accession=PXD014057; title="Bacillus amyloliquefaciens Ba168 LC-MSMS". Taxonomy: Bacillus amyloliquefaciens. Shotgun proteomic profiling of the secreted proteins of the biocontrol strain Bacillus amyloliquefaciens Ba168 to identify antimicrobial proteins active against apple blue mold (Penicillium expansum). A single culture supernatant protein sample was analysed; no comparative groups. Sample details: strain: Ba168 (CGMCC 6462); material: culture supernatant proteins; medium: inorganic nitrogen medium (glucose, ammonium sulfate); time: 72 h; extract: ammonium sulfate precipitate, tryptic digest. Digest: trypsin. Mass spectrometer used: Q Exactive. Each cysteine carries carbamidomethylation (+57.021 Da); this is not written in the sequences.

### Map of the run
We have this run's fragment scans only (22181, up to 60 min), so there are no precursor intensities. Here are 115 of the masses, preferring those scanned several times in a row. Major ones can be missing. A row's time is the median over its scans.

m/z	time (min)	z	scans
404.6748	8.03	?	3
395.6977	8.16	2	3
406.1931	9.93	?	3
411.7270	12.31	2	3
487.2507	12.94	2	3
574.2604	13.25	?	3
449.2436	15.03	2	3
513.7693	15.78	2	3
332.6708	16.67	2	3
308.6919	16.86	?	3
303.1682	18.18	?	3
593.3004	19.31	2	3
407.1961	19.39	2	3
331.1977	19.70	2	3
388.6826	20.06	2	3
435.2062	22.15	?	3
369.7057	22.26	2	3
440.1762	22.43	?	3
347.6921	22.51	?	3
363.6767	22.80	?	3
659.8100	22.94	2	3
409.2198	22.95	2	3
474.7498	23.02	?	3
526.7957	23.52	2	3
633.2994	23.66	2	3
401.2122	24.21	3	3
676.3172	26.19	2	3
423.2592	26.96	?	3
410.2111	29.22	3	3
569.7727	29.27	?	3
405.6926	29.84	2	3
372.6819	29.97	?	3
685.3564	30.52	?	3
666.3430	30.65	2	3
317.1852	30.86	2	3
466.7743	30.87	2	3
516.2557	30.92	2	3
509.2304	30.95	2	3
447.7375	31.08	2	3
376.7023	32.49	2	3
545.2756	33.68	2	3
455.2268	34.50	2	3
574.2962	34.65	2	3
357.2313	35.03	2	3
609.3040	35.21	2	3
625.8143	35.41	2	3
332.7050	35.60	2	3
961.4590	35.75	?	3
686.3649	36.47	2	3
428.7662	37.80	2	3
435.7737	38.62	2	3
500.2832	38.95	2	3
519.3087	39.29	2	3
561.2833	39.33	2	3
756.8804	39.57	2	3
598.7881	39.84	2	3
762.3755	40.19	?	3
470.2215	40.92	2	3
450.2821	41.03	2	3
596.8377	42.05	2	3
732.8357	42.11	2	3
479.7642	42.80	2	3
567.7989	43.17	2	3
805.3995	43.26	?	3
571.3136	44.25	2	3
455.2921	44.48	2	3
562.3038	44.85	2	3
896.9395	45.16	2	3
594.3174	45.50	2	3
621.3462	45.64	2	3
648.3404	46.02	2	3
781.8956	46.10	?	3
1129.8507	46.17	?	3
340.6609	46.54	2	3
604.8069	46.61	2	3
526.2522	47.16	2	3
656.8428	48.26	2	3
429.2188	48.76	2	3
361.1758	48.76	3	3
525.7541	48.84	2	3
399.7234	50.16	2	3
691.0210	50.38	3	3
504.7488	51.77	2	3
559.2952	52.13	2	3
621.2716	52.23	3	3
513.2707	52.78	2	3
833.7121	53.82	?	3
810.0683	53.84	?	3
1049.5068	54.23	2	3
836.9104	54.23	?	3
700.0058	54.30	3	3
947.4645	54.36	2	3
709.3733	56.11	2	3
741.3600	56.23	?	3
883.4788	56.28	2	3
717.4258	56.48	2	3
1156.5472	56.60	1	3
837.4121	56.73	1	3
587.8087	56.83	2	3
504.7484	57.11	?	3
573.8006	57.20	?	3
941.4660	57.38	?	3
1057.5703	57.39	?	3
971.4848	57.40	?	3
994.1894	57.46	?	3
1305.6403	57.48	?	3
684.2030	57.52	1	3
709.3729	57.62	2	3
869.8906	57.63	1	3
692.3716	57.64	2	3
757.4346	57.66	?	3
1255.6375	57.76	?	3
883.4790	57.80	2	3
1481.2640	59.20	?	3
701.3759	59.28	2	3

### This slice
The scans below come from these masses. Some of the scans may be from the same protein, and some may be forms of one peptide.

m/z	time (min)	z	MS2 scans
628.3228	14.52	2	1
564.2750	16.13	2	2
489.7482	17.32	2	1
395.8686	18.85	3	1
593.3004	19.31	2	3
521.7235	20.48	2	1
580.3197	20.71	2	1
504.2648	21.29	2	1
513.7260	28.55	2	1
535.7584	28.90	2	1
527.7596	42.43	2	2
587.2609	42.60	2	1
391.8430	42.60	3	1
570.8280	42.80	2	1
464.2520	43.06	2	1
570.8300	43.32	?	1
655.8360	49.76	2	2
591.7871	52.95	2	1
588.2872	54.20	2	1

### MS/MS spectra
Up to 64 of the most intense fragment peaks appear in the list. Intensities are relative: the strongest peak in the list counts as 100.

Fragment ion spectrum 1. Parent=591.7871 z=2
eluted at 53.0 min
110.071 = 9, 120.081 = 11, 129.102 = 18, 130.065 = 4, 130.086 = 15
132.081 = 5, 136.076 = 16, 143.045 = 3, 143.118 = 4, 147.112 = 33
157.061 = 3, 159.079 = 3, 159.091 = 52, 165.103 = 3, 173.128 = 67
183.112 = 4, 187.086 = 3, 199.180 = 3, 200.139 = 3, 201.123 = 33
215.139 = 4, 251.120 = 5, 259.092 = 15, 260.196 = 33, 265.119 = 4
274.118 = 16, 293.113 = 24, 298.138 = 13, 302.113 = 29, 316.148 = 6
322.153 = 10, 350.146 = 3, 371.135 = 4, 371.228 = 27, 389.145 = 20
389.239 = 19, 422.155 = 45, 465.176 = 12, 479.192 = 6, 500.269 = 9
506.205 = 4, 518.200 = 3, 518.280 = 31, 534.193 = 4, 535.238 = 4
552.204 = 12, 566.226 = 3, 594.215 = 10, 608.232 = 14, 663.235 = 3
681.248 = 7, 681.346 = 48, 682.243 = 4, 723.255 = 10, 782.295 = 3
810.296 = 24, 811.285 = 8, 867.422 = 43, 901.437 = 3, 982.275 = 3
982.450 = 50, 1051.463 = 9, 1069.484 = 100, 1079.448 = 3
Peak labels:
y1: 147.112
y2: 260.196
y3: 389.239
y4: 518.280
y5: 681.346
y6: 867.422
y7: 982.450
y8: 1069.484
b2: 201.123
b3: 316.148
y1-18: 129.102
y1-17: 130.086
y3-18: 371.228
y4-18: 500.269
y8-18: 1051.463
b2-18: 183.112
b3-18: 298.138
a2: 173.128
internal-EE: 259.092
internal-YE-28: 265.119
internal-DW-28: 274.118
internal-YE: 293.113
internal-DW: 302.113
internal-SDW-18: 371.135
internal-SDW: 389.145
internal-YEE: 422.155
internal-DWY: 465.176
internal-WYE: 479.192
internal-YEEI: 535.238
internal-SDWY: 552.204
internal-DWYE: 594.215
internal-WYEE: 608.232
imm. Y: 136.076
imm. W: 159.091
First choice: ISDWYEEIK
Probability correct: 99%
Source protein: Aspartate phosphatase (PV946_08120, A0AAP4DHV7)

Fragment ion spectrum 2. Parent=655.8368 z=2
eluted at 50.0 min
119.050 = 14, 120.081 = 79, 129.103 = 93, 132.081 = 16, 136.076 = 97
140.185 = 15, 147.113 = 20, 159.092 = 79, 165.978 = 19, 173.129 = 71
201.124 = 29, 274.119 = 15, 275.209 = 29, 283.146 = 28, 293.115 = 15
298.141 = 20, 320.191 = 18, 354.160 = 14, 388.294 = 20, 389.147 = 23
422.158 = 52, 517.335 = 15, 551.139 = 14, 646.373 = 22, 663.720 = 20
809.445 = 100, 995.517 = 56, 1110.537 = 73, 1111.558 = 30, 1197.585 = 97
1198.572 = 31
Relative to scan 1, this peptide measures about 128.10 Da heavier. Recurring here: scan 1's b2 and y1. Moved by the same mass: scan 1's y2 to 388.294 (y3 here), y3 to 517.335 (y4 here), y4 to 646.373 (y5 here), y5 to 809.445 (y6 here), y6 to 995.517 (y7 here).
Peak labels:
y1: 147.113
y2: 275.209
y3: 388.294
y4: 517.335
y5: 646.373
y6: 809.445
y7: 995.517
y8: 1110.537
y9: 1197.585
b2: 201.124
y1-18: 129.103
b3-18: 298.141
a2: 173.129
internal-YE: 293.115
internal-SDW: 389.147
internal-YEE: 422.158
imm. Y: 136.076
imm. W: 159.092
First choice: ISDWYEEIKK
Probability correct: 99%
Source protein: Aspartate phosphatase (PV946_08120, A0AAP4DHV7)

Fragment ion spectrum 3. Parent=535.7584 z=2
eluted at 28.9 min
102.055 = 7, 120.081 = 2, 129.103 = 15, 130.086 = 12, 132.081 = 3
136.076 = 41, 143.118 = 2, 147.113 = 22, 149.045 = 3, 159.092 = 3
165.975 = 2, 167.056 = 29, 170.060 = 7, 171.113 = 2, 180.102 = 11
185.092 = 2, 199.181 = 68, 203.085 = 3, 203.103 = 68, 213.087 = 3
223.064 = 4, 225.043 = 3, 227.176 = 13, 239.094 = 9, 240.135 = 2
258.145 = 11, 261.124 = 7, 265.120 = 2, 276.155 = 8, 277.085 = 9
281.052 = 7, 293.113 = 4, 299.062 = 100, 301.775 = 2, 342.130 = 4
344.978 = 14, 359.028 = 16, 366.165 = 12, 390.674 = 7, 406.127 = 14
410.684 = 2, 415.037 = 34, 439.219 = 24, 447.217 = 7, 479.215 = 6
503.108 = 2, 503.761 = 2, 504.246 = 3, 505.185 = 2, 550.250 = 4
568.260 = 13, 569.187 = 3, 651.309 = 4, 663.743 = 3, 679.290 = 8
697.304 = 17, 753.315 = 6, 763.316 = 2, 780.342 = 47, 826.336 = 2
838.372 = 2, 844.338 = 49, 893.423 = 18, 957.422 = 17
Peak labels:
y1: 147.113
y2: 276.155
y3: 439.219
y4: 568.260
y5: 697.304
y6: 844.338
y7: 957.422
y7^2+: 479.215
b2: 227.176
y1-18: 129.103
y1-17: 130.086
y2-18: 258.145
y4-18: 550.250
y5-18: 679.290
y6-64: 780.342
y6-18: 826.336
y7-64: 893.423
y7-64^2+: 447.217
a2: 199.181
precursor-64^2+: 503.761
internal-M(+15.99)EE: 406.127
internal-M(+15.99)EEY: 569.187
imm. E: 102.055
imm. Y: 136.076
First choice: LLM(+15.99)EEYEK
Probability correct: 99%
Source protein: Aspartate phosphatase (PV946_08120, A0AAP4DHV7)

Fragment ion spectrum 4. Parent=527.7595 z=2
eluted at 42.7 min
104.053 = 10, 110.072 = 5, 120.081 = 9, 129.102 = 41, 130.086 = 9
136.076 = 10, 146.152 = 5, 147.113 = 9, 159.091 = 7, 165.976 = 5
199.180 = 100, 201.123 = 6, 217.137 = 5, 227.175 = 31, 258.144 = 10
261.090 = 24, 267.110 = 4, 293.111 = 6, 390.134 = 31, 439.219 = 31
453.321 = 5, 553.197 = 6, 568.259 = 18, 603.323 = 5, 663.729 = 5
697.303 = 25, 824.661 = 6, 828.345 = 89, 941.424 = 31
Relative to scan 3, the neutral mass is about 16.00 Da lighter. Shared peaks include scan 3's b2, y1, y3, y4 and y5. Shifted by that mass: scan 3's y6 to 828.345, y7 to 941.424.
Peak labels:
y1: 147.113
y3: 439.219
y4: 568.259
y5: 697.303
y6: 828.345
y7: 941.424
b2: 227.175
y1-18: 129.102
y1-17: 130.086
y2-18: 258.144
a2: 199.180
internal-ME: 261.090
internal-EY: 293.111
internal-MEE: 390.134
internal-MEEY: 553.197
imm. M: 104.053
imm. Y: 136.076
First choice: LLMEEYEK
Probability correct: 99%
Source protein: Aspartate phosphatase (PV946_08120, A0AAP4DHV7)

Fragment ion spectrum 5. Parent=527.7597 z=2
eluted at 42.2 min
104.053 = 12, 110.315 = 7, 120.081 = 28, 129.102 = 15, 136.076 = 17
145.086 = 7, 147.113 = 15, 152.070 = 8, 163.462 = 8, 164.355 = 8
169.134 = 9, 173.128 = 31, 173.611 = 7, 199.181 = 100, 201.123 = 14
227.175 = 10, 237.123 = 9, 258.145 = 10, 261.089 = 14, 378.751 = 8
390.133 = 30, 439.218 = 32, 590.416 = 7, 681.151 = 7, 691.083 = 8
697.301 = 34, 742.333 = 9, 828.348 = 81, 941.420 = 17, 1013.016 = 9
Same precursor as scan 4. Recurring here: scan 4's b2, y1, y3, y5, y6 and y7.
Peak labels:
y1: 147.113
y3: 439.218
y5: 697.301
y6: 828.348
y7: 941.420
b2: 227.175
y1-18: 129.102
y2-18: 258.145
a2: 199.181
internal-ME: 261.089
internal-MEE: 390.133
imm. M: 104.053
imm. Y: 136.076
First choice: LLMEEYEK
Probability correct: 99%
Source protein: Aspartate phosphatase (PV946_08120, A0AAP4DHV7)

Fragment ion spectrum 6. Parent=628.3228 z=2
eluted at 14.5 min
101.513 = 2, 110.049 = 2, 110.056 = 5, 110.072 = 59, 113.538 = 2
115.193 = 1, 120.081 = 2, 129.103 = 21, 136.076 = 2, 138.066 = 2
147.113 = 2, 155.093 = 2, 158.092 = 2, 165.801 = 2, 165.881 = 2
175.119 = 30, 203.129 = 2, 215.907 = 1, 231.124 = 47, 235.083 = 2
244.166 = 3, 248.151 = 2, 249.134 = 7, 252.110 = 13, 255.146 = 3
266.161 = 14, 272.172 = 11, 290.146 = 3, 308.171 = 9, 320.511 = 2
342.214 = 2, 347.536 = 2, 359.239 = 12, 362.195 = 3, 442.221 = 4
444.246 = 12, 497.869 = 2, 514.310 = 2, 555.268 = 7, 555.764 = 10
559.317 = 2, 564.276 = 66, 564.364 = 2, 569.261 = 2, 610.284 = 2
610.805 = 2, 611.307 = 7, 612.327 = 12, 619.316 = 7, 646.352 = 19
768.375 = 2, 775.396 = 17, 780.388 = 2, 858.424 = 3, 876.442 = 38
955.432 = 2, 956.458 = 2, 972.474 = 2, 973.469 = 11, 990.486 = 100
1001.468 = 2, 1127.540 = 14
Peak labels:
y1: 175.119
y3: 359.239
y5: 559.317
y6: 646.352
y7: 775.396
y8: 876.442
y9: 990.486
y10: 1127.540
y10^2+: 564.276
b2: 266.161
y1-17: 158.092
y3-17: 342.214
y8-18: 858.424
y9-18: 972.474
y10-18^2+: 555.268
y10-17^2+: 555.764
b2-18: 248.151
b2-17: 249.134
b3-18: 362.195
precursor-18^2+: 619.316
internal-HN: 252.110
imm. H: 110.072
First choice: KHNTESAEALR
Probability correct: 99%
Source protein: Aspartate phosphatase (PV946_08120, A0AAP4DHV7)

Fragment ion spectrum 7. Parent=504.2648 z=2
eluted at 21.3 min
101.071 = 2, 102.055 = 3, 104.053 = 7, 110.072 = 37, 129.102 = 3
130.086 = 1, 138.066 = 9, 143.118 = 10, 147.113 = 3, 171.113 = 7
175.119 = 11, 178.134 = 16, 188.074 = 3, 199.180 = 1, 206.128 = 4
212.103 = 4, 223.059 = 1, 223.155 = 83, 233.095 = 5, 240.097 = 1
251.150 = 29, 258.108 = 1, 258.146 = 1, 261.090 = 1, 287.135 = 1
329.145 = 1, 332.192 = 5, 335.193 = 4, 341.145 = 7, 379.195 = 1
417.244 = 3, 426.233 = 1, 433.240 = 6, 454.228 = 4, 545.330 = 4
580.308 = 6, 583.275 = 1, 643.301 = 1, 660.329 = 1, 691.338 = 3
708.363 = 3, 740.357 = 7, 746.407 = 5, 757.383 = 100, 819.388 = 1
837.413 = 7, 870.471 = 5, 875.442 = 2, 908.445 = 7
Peak labels:
y1: 175.119
y3: 417.244
y5: 660.329
y6: 757.383
y6^2+: 379.195
y7: 870.471
b2: 251.150
y2-17: 287.135
y5-17: 643.301
y6-17: 740.357
a2: 223.155
internal-PN: 212.103
internal-PNE: 341.145
internal-IPNE: 454.228
internal-PNEIE: 583.275
imm. E: 102.055
imm. H: 110.072
First choice: HIPNEIER
Probability correct: 99%
Source protein: Aspartate phosphatase (PV946_08120, A0AAP4DHV7)

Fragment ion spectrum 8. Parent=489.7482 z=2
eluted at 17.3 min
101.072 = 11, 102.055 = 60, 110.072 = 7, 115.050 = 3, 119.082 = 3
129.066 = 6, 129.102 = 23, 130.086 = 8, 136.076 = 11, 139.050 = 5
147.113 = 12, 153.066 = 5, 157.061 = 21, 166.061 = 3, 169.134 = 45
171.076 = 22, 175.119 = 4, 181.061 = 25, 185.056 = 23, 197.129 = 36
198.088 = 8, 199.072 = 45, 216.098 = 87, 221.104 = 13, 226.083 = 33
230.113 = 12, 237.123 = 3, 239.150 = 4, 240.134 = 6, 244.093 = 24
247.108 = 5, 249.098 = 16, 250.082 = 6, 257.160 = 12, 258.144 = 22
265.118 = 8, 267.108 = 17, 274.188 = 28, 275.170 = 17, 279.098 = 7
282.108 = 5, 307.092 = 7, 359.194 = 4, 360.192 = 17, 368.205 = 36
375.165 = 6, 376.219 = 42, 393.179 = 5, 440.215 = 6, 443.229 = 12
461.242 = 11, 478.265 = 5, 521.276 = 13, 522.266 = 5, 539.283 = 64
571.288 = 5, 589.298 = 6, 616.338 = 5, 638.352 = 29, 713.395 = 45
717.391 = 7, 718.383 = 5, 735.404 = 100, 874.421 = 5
Peak labels:
y1: 147.113
y2: 275.170
y3: 376.219
y4: 539.283
y5: 638.352
y6: 735.404
y6^2+: 368.205
b2: 244.093
b4: 440.215
y1-18: 129.102
y1-17: 130.086
y2-18: 257.160
y2-17: 258.144
y3-17: 359.194
y4-18: 521.276
y6-18: 717.391
y6-17: 718.383
b2-18: 226.083
a2: 216.098
internal-PV-28: 169.134
internal-PV: 197.129
internal-TQ: 230.113
internal-YT-28: 237.123
internal-YT-18: 247.108
internal-YT: 265.118
internal-PVY: 360.192
internal-YTQ-18: 375.165
internal-YTQ: 393.179
internal-PVYT: 461.242
internal-PVYTQ: 589.298
imm. Q: 101.072
imm. E: 102.055
imm. Y: 136.076
First choice: NEPVYTQK
Probability correct: 99%
Source protein: a variant or close relative of Aspartate phosphatase (PV946_08120, A0AAP4DHV7)

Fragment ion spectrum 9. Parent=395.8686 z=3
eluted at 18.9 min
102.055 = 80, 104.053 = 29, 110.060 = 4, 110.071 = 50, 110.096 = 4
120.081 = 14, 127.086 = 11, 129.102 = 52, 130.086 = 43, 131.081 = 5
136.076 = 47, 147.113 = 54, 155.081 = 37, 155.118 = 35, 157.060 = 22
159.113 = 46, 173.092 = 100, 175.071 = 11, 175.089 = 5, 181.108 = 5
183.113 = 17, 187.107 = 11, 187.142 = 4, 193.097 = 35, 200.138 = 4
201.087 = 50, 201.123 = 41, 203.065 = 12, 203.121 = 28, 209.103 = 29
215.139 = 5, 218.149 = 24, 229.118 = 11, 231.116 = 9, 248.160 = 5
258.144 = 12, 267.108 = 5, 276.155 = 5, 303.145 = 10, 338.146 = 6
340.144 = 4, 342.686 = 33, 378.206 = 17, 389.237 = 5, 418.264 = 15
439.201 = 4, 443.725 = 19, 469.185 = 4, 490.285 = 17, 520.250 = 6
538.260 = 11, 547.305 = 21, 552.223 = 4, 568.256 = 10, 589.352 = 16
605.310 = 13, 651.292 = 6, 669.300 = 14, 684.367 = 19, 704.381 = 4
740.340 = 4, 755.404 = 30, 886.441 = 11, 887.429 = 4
Peak labels:
y1: 147.113
y2: 218.149
y3^2+: 159.113
y4: 418.264
y5: 547.305
y6: 684.367
y6^2+: 342.686
y7: 755.404
y7^2+: 378.206
y8: 886.441
y8^2+: 443.725
b2: 201.087
b10^2+: 520.250
y1-18: 129.102
y1-17: 130.086
y2-18: 200.138
y2-17: 201.123
a2: 173.092
internal-AH-28: 181.108
internal-VM-28: 203.121
internal-AH: 209.103
internal-EV: 229.118
internal-VM: 231.116
internal-HE: 267.108
internal-AHE: 338.146
internal-MAH: 340.144
internal-MAHE: 469.185
imm. E: 102.055
imm. M: 104.053
imm. H: 110.071
First choice: AEVMAHETVAK
Probability correct: 99%
Source protein: Aspartate phosphatase (PV946_08120, A0AAP4DHV7)

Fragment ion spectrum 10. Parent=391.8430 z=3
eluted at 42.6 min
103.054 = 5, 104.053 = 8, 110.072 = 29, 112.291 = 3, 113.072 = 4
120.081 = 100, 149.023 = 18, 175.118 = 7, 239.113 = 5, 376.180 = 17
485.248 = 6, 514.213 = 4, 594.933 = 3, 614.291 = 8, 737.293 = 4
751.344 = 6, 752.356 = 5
Peak labels:
y1: 175.118
y3: 485.248
y4: 614.291
y5: 751.344
y5^2+: 376.180
imm. M: 104.053
imm. H: 110.072
imm. F: 120.081
First choice: FSGMHEFYR
Probability correct: 99%
Source protein: Aspartate phosphatase (PV946_08120, A0AAP4DHV7)

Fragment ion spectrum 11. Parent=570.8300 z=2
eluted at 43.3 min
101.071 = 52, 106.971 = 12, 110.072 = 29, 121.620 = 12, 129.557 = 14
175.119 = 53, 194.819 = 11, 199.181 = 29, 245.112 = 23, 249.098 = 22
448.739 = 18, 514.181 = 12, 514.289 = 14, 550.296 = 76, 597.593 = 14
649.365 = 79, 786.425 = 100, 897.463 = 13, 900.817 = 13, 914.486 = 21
Peak labels:
y1: 175.119
y4: 550.296
y5: 649.365
y6: 786.425
y7: 914.486
y8^2+: 514.289
y7-17: 897.463
y7-18^2+: 448.739
a2: 199.181
imm. Q: 101.071
imm. H: 110.072
First choice: ILQHVFIDR
Probability correct: 99%
Source protein: a variant or close relative of Aspartate phosphatase (PV946_08120, A0AAP4DHV7)

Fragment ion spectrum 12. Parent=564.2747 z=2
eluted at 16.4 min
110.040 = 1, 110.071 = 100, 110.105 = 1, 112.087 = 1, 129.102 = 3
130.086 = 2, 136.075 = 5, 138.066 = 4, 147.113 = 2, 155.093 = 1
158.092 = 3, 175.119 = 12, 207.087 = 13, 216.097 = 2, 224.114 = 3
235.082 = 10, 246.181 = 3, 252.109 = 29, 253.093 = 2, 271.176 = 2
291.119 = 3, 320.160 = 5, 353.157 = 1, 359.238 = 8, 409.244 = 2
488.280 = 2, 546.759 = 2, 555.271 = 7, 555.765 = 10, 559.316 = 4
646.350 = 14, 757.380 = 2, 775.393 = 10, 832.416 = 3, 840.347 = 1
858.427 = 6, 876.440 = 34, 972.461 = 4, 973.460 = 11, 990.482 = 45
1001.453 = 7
Against scan 6, this peptide measures about 128.10 Da lighter. The peaks in common include that scan's y1, y3, y5, y6, y7, y8 and y9.
Peak labels:
y1: 175.119
y3: 359.238
y4: 488.280
y5: 559.316
y6: 646.350
y7: 775.393
y8: 876.440
y9: 990.482
b2: 252.109
b3: 353.157
b8: 840.347
y1-17: 158.092
y2-17: 271.176
y7-18: 757.380
y8-18: 858.427
y9-17: 973.460
b2-17: 235.082
a2: 224.114
precursor-18^2+: 555.271
precursor-17^2+: 555.765
internal-NT: 216.097
imm. H: 110.071
imm. R-17: 112.087
First choice: HNTESAEALR
Probability correct: 99%
Source protein: Aspartate phosphatase (PV946_08120, A0AAP4DHV7)

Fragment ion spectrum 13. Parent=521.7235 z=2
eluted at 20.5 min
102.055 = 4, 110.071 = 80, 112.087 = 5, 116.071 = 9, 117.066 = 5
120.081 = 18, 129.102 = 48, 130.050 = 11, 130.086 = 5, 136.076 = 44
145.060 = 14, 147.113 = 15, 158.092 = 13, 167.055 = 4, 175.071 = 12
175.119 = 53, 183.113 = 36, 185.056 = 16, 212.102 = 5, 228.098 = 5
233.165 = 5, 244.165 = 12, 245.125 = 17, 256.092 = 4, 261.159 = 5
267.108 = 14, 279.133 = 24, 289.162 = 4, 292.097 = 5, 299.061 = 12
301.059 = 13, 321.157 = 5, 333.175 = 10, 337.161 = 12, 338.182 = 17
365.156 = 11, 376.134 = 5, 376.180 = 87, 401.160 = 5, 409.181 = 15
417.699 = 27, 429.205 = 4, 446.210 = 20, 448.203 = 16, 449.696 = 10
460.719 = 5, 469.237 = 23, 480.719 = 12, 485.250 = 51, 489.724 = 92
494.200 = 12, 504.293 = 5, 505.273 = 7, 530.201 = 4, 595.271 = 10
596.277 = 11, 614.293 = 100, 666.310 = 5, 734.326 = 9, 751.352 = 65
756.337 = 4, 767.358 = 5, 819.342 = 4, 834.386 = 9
Against scan 10, this peptide measures about 131.07 Da lighter. The peaks in common include that scan's y1, y3, y4, y5 and y5^2+.
Peak labels:
y1: 175.119
y2: 338.182
y3: 485.250
y4: 614.293
y5: 751.352
y5^2+: 376.180
y6^2+: 449.696
b2: 145.060
b3: 292.097
y1-17: 158.092
y2-17: 321.157
y4-18: 596.277
y5-17: 734.326
y6-64: 834.386
y6-64^2+: 417.699
b3-64: 228.098
b4-64: 365.156
b5-64: 494.200
a2: 117.066
precursor-64^2+: 489.724
internal-HE: 267.108
imm. E: 102.055
imm. H: 110.071
imm. R-17: 112.087
imm. F: 120.081
imm. Y: 136.076
First choice: SGM(+15.99)HEFYR
Probability correct: 99%
Source protein: Aspartate phosphatase (PV946_08120, A0AAP4DHV7)

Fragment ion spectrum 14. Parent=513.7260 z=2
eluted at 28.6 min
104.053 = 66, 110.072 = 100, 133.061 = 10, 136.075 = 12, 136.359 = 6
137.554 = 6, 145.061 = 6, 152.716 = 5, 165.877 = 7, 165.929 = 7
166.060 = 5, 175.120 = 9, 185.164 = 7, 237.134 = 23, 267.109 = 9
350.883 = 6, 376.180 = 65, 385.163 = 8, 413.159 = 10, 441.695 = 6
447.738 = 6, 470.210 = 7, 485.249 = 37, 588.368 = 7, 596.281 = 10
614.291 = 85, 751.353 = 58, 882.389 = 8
Compared with scan 13, the neutral mass is about 15.99 Da lighter. The peaks in common include scan 13's b2, y1, y3, y4, y5 and y5^2+. Shifted by that mass, divided by the ion's charge: scan 13's y6^2+ to 441.695.
Peak labels:
y1: 175.120
y3: 485.249
y4: 614.291
y5: 751.353
y5^2+: 376.180
y6: 882.389
y6^2+: 441.695
y7^2+: 470.210
b2: 145.061
b4: 413.159
y4-18: 596.281
a4: 385.163
internal-HE: 267.109
imm. M: 104.053
imm. H: 110.072
imm. Y: 136.075
First choice: SGMHEFYR
Probability correct: 99%
Source protein: Aspartate phosphatase (PV946_08120, A0AAP4DHV7)

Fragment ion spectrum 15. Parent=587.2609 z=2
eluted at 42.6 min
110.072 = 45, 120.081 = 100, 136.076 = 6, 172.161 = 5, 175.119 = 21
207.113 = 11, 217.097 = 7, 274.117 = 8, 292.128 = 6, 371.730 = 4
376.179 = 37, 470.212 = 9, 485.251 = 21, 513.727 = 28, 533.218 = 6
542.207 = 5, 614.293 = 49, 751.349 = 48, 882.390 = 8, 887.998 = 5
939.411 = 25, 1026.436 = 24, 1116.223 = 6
Same neutral mass as scan 10, in a different charge state and at about the same time. Recurring here: that scan's y1, y3, y4, y5 and y5^2+.
Peak labels:
y1: 175.119
y3: 485.251
y4: 614.293
y5: 751.349
y5^2+: 376.179
y6: 882.390
y7: 939.411
y7^2+: 470.212
y8: 1026.436
y8^2+: 513.727
b3: 292.128
b2-18: 217.097
b3-18: 274.117
a2: 207.113
imm. H: 110.072
imm. F: 120.081
imm. Y: 136.076
First choice: FSGMHEFYR
Probability correct: 99%
Source protein: Aspartate phosphatase (PV946_08120, A0AAP4DHV7)

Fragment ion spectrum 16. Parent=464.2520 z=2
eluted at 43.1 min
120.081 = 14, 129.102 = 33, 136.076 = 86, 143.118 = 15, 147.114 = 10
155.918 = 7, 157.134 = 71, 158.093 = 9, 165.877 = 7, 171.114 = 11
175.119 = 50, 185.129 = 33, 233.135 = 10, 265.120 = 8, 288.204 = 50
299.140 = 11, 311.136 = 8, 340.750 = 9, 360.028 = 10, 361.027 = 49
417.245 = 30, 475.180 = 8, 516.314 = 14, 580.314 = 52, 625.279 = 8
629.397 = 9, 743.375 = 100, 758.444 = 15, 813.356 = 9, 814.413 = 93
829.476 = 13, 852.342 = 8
Peak labels:
y1: 175.119
y2: 288.204
y3: 417.245
y4: 580.314
y5: 743.375
y6: 814.413
b2: 185.129
y1-17: 158.093
a2: 157.134
imm. Y: 136.076
First choice: IAYYEIR
Probability correct: 99%
Source protein: Aspartate phosphatase (PV946_08120, A0AAP4DHV7)

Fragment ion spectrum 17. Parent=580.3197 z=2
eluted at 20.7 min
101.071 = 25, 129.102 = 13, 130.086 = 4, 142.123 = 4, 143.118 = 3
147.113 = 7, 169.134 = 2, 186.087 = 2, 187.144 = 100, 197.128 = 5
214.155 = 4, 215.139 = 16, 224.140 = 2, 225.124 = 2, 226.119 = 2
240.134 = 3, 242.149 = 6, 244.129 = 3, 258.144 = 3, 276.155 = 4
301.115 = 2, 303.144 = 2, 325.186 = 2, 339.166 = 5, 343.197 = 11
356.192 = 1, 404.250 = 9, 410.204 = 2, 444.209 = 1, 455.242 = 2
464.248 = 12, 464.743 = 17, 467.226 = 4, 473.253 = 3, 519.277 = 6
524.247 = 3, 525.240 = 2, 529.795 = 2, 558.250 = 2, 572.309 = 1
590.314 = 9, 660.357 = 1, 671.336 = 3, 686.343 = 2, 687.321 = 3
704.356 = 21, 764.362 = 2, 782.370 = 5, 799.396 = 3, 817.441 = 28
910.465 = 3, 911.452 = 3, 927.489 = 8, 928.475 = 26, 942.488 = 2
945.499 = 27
Peak labels:
y1: 147.113
y2: 276.155
y3: 404.250
y4: 519.277
y5: 590.314
y6: 704.356
y7: 817.441
y8: 945.499
y8^2+: 473.253
y9^2+: 529.795
b2: 215.139
b3: 343.197
y1-18: 129.102
y1-17: 130.086
y2-18: 258.144
y5-18: 572.309
y6-18: 686.343
y8-18: 927.489
y8-17: 928.475
y8-18^2+: 464.248
y8-17^2+: 464.743
b2-18: 197.128
b3-18: 325.186
a2: 187.144
internal-NA: 186.087
internal-IQ-28: 214.155
internal-IQ: 242.149
internal-DK: 244.129
internal-NAD: 301.115
internal-QLN: 356.192
internal-ADKE: 444.209
imm. Q: 101.071
First choice: TIQLNADKEK
Probability correct: 99%
Source protein: Aspartate phosphatase (PV946_08120, A0AAP4DHV7)

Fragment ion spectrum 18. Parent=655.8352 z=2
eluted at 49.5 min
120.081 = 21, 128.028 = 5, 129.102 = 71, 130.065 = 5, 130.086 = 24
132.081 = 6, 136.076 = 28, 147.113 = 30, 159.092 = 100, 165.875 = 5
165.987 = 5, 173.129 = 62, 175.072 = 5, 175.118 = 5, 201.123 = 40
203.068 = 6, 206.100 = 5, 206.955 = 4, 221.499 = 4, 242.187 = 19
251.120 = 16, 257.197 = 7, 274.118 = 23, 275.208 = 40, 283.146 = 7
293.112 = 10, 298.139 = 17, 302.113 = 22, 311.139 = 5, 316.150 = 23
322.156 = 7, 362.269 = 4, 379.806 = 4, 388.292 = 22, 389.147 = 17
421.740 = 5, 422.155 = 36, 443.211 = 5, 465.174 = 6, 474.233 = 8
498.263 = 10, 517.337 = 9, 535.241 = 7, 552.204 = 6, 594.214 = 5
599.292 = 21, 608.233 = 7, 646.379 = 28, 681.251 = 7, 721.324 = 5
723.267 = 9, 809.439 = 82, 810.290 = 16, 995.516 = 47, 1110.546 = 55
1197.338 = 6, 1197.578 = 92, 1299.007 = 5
Same precursor as scan 2. Recurring here: that scan's y2, y3, y4, y5, y6, y7, y8 and y9.
Peak labels:
y1: 147.113
y2: 275.208
y3: 388.292
y4: 517.337
y5: 646.379
y6: 809.439
y7: 995.516
y7^2+: 498.263
y8: 1110.546
y9: 1197.578
y9^2+: 599.292
b2: 201.123
b3: 316.150
y1-18: 129.102
y1-17: 130.086
y2-18: 257.197
b3-18: 298.139
a2: 173.129
internal-SD-28: 175.072
internal-SD: 203.068
internal-IK: 242.187
internal-DW-28: 274.118
internal-YE: 293.112
internal-DW: 302.113
internal-SDW: 389.147
internal-YEE: 422.155
internal-DWY: 465.174
internal-YEEI: 535.241
internal-WYEE: 608.233
imm. Y: 136.076
imm. W: 159.092
First choice: ISDWYEEIKK
Probability correct: 99%
Source protein: Aspartate phosphatase (PV946_08120, A0AAP4DHV7)

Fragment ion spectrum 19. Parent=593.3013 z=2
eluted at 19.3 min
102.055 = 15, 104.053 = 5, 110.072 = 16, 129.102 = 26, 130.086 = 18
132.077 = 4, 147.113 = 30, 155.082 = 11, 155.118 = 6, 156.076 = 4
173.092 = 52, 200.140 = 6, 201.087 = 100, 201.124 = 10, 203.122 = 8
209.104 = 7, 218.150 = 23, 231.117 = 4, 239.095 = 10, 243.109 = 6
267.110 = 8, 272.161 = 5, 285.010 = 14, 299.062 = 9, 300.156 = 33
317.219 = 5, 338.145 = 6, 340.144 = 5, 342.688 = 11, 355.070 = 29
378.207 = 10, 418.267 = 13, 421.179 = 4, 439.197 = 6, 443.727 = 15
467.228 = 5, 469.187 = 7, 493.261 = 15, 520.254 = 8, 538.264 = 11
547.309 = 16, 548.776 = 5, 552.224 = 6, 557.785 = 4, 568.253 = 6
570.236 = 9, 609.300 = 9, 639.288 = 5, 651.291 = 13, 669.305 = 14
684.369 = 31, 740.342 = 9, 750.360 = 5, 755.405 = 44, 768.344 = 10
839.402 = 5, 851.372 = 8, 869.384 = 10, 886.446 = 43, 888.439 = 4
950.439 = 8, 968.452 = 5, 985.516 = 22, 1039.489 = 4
The same neutral mass as scan 9, at another charge and at about the same time. Recurring here: that scan's y4, y5, y6, y6^2+, y7, y7^2+, y8 and y8^2+.
Peak labels:
y1: 147.113
y2: 218.150
y3: 317.219
y4: 418.267
y5: 547.309
y6: 684.369
y6^2+: 342.688
y7: 755.405
y7^2+: 378.207
y8: 886.446
y8^2+: 443.727
y9: 985.516
y9^2+: 493.261
y10^2+: 557.785
b2: 201.087
b3: 300.156
b6: 639.288
b8: 869.384
b9: 968.452
b10: 1039.489
y1-18: 129.102
y1-17: 130.086
y2-18: 200.140
y2-17: 201.124
y10-18^2+: 548.776
b8-18: 851.372
b9-18: 950.439
a2: 173.092
a3: 272.161
internal-VM-28: 203.122
internal-AH: 209.104
internal-VM: 231.117
internal-HE: 267.110
internal-AHE: 338.145
internal-MAH: 340.144
internal-AHET: 439.197
internal-HETV: 467.228
internal-MAHE: 469.187
imm. E: 102.055
imm. M: 104.053
imm. H: 110.072
First choice: AEVMAHETVAK
Probability correct: 99%
Source protein: Aspartate phosphatase (PV946_08120, A0AAP4DHV7)

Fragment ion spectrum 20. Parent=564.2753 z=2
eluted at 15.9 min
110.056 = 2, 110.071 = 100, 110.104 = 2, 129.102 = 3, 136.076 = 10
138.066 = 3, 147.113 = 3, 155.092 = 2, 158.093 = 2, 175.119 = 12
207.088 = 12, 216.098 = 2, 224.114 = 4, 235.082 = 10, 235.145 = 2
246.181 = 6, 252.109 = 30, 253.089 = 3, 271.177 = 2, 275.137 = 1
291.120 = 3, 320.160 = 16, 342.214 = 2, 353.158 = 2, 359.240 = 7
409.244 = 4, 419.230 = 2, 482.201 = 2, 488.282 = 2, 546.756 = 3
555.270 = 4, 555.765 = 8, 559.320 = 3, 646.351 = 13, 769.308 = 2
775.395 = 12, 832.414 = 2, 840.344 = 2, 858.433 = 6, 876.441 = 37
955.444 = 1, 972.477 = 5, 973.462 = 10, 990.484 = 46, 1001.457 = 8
The same precursor as scan 12. The peaks in common include scan 12's y1, y3, y4, y5, y6, y7, y8 and y9.
Peak labels:
y1: 175.119
y3: 359.240
y4: 488.282
y5: 559.320
y6: 646.351
y7: 775.395
y8: 876.441
y9: 990.484
b2: 252.109
b3: 353.158
b4: 482.201
b7: 769.308
b8: 840.344
y1-17: 158.093
y2-17: 271.177
y3-17: 342.214
y8-18: 858.433
y9-18: 972.477
y9-17: 973.462
b2-17: 235.082
a2: 224.114
precursor-18^2+: 555.270
precursor-17^2+: 555.765
internal-NT: 216.098
imm. H: 110.071
First choice: HNTESAEALR
Probability correct: 99%
Source protein: Aspartate phosphatase (PV946_08120, A0AAP4DHV7)

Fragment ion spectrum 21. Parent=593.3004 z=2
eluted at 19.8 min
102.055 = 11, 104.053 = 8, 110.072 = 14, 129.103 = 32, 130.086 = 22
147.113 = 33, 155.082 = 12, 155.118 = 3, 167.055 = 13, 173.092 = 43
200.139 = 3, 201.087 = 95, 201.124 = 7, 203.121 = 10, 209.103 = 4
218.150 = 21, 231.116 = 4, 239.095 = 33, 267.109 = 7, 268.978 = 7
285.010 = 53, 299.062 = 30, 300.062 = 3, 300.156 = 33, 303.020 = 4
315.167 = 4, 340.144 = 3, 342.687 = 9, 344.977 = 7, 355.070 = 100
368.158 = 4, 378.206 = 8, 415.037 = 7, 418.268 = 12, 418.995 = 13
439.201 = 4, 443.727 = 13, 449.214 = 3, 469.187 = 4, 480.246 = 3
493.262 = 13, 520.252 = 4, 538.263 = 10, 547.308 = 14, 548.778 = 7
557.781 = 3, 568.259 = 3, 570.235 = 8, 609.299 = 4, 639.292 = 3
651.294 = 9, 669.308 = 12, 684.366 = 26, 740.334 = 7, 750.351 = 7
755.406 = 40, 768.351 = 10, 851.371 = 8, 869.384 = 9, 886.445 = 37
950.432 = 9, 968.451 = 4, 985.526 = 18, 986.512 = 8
The same precursor as scan 19. Shared peaks include scan 19's y6, y6^2+, y7, y7^2+, y8, y8^2+, y9^2+ and y10^2+.
Peak labels:
y1: 147.113
y2: 218.150
y4: 418.268
y5: 547.308
y6: 684.366
y6^2+: 342.687
y7: 755.406
y7^2+: 378.206
y8: 886.445
y8^2+: 443.727
y9^2+: 493.262
y10^2+: 557.781
b2: 201.087
b3: 300.156
b6: 639.292
b8: 869.384
b9: 968.451
b10^2+: 520.252
y1-18: 129.103
y1-17: 130.086
y2-18: 200.139
y2-17: 201.124
y10-18^2+: 548.778
b8-18: 851.371
b9-18: 950.432
a2: 173.092
internal-VM-28: 203.121
internal-AH: 209.103
internal-VM: 231.116
internal-HE: 267.109
internal-MAH: 340.144
internal-HET: 368.158
internal-MAHE: 469.187
imm. E: 102.055
imm. M: 104.053
imm. H: 110.072
First choice: AEVMAHETVAK
Probability correct: 99%
Source protein: Aspartate phosphatase (PV946_08120, A0AAP4DHV7)

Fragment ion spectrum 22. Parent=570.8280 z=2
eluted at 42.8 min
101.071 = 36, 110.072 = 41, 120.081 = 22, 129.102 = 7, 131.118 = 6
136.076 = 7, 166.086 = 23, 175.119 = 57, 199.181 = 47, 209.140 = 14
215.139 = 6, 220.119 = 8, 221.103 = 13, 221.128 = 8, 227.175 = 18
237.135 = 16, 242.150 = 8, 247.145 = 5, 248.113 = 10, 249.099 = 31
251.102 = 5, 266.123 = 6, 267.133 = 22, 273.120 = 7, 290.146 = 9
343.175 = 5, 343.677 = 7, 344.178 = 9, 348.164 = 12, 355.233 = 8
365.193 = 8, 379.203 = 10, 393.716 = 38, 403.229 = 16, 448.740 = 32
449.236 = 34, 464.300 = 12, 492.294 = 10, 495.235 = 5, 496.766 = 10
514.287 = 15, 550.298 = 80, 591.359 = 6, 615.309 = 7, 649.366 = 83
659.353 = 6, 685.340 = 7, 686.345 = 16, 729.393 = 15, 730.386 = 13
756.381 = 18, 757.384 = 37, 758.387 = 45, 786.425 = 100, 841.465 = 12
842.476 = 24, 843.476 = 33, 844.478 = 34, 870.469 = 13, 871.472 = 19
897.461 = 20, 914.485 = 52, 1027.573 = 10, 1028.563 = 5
Same precursor as scan 11. Recurring here: that scan's y1, y4, y5, y6, y7 and y8^2+.
Peak labels:
y1: 175.119
y2: 290.146
y3: 403.229
y4: 550.298
y5: 649.366
y6: 786.425
y6^2+: 393.716
y7: 914.485
y8: 1027.573
y8^2+: 514.287
b2: 227.175
b3: 355.233
b4: 492.294
b5: 591.359
y2-17: 273.120
y7-17: 897.461
y7-18^2+: 448.740
y7-17^2+: 449.236
a2: 199.181
a4: 464.300
internal-HV-28: 209.140
internal-HV: 237.135
internal-LQ: 242.150
internal-VF: 247.145
internal-QH: 266.123
internal-QHV: 365.193
imm. Q: 101.071
imm. H: 110.072
imm. F: 120.081
First choice: ILQHVFIDR
Probability correct: 99%
Source protein: a variant or close relative of Aspartate phosphatase (PV946_08120, A0AAP4DHV7)

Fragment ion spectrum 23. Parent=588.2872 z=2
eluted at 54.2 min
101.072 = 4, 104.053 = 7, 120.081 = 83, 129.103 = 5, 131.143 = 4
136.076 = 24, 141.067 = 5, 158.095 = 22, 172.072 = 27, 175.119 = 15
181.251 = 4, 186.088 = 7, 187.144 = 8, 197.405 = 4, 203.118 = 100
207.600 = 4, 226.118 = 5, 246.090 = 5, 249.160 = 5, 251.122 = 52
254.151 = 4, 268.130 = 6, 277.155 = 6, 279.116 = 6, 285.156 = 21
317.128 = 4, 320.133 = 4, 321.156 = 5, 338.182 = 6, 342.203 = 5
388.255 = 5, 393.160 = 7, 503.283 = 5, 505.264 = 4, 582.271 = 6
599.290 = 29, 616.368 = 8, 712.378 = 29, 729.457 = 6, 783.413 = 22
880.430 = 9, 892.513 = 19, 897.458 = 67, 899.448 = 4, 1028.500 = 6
Peak labels:
y1: 175.119
y2: 338.182
y4: 599.290
y5: 712.378
y6: 783.413
y7: 897.458
y8: 1028.500
b2: 279.116
b3: 393.160
y2-17: 321.156
y4-17: 582.271
y7-17: 880.430
a2: 251.122
internal-NA: 186.088
internal-MN: 246.090
internal-MNA: 317.128
imm. M: 104.053
imm. F: 120.081
imm. Y: 136.076
First choice: FMNAINFYR
Probability correct: 99%
Source protein: Aspartate phosphatase (PV946_08120, A0AAP4DHV7)

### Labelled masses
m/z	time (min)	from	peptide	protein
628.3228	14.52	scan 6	KHNTESAEALR	Aspartate phosphatase (A0AAP4DHV7)
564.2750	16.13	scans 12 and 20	HNTESAEALR	Aspartate phosphatase (A0AAP4DHV7)
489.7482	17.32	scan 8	NEPVYTQK	a variant or close relative of Aspartate phosphatase (A0AAP4DHV7)
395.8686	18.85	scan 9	AEVMAHETVAK	Aspartate phosphatase (A0AAP4DHV7)
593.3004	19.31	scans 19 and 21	AEVMAHETVAK	Aspartate phosphatase (A0AAP4DHV7)
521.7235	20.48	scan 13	SGM(+15.99)HEFYR	Aspartate phosphatase (A0AAP4DHV7)
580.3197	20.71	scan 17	TIQLNADKEK	Aspartate phosphatase (A0AAP4DHV7)
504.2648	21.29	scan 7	HIPNEIER	Aspartate phosphatase (A0AAP4DHV7)
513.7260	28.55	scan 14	SGMHEFYR	Aspartate phosphatase (A0AAP4DHV7)
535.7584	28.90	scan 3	LLM(+15.99)EEYEK	Aspartate phosphatase (A0AAP4DHV7)
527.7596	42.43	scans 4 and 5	LLMEEYEK	Aspartate phosphatase (A0AAP4DHV7)
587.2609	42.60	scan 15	FSGMHEFYR	Aspartate phosphatase (A0AAP4DHV7)
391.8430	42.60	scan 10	FSGMHEFYR	Aspartate phosphatase (A0AAP4DHV7)
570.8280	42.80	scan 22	ILQHVFIDR	a variant or close relative of Aspartate phosphatase (A0AAP4DHV7)
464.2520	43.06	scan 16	IAYYEIR	Aspartate phosphatase (A0AAP4DHV7)
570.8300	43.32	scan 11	ILQHVFIDR	a variant or close relative of Aspartate phosphatase (A0AAP4DHV7)
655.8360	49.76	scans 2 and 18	ISDWYEEIKK	Aspartate phosphatase (A0AAP4DHV7)
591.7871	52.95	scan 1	ISDWYEEIK	Aspartate phosphatase (A0AAP4DHV7)
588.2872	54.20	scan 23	FMNAINFYR	Aspartate phosphatase (A0AAP4DHV7)

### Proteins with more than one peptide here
- Scans 1, 2, 3, 4, 5, 6, 7, 8, 9, 10, 11, 12, 13, 14, 15, 16, 17, 18, 19, 20, 21, 22 and 23: 14 peptides of Aspartate phosphatase (PV946_08120, A0AAP4DHV7) or of its close relatives.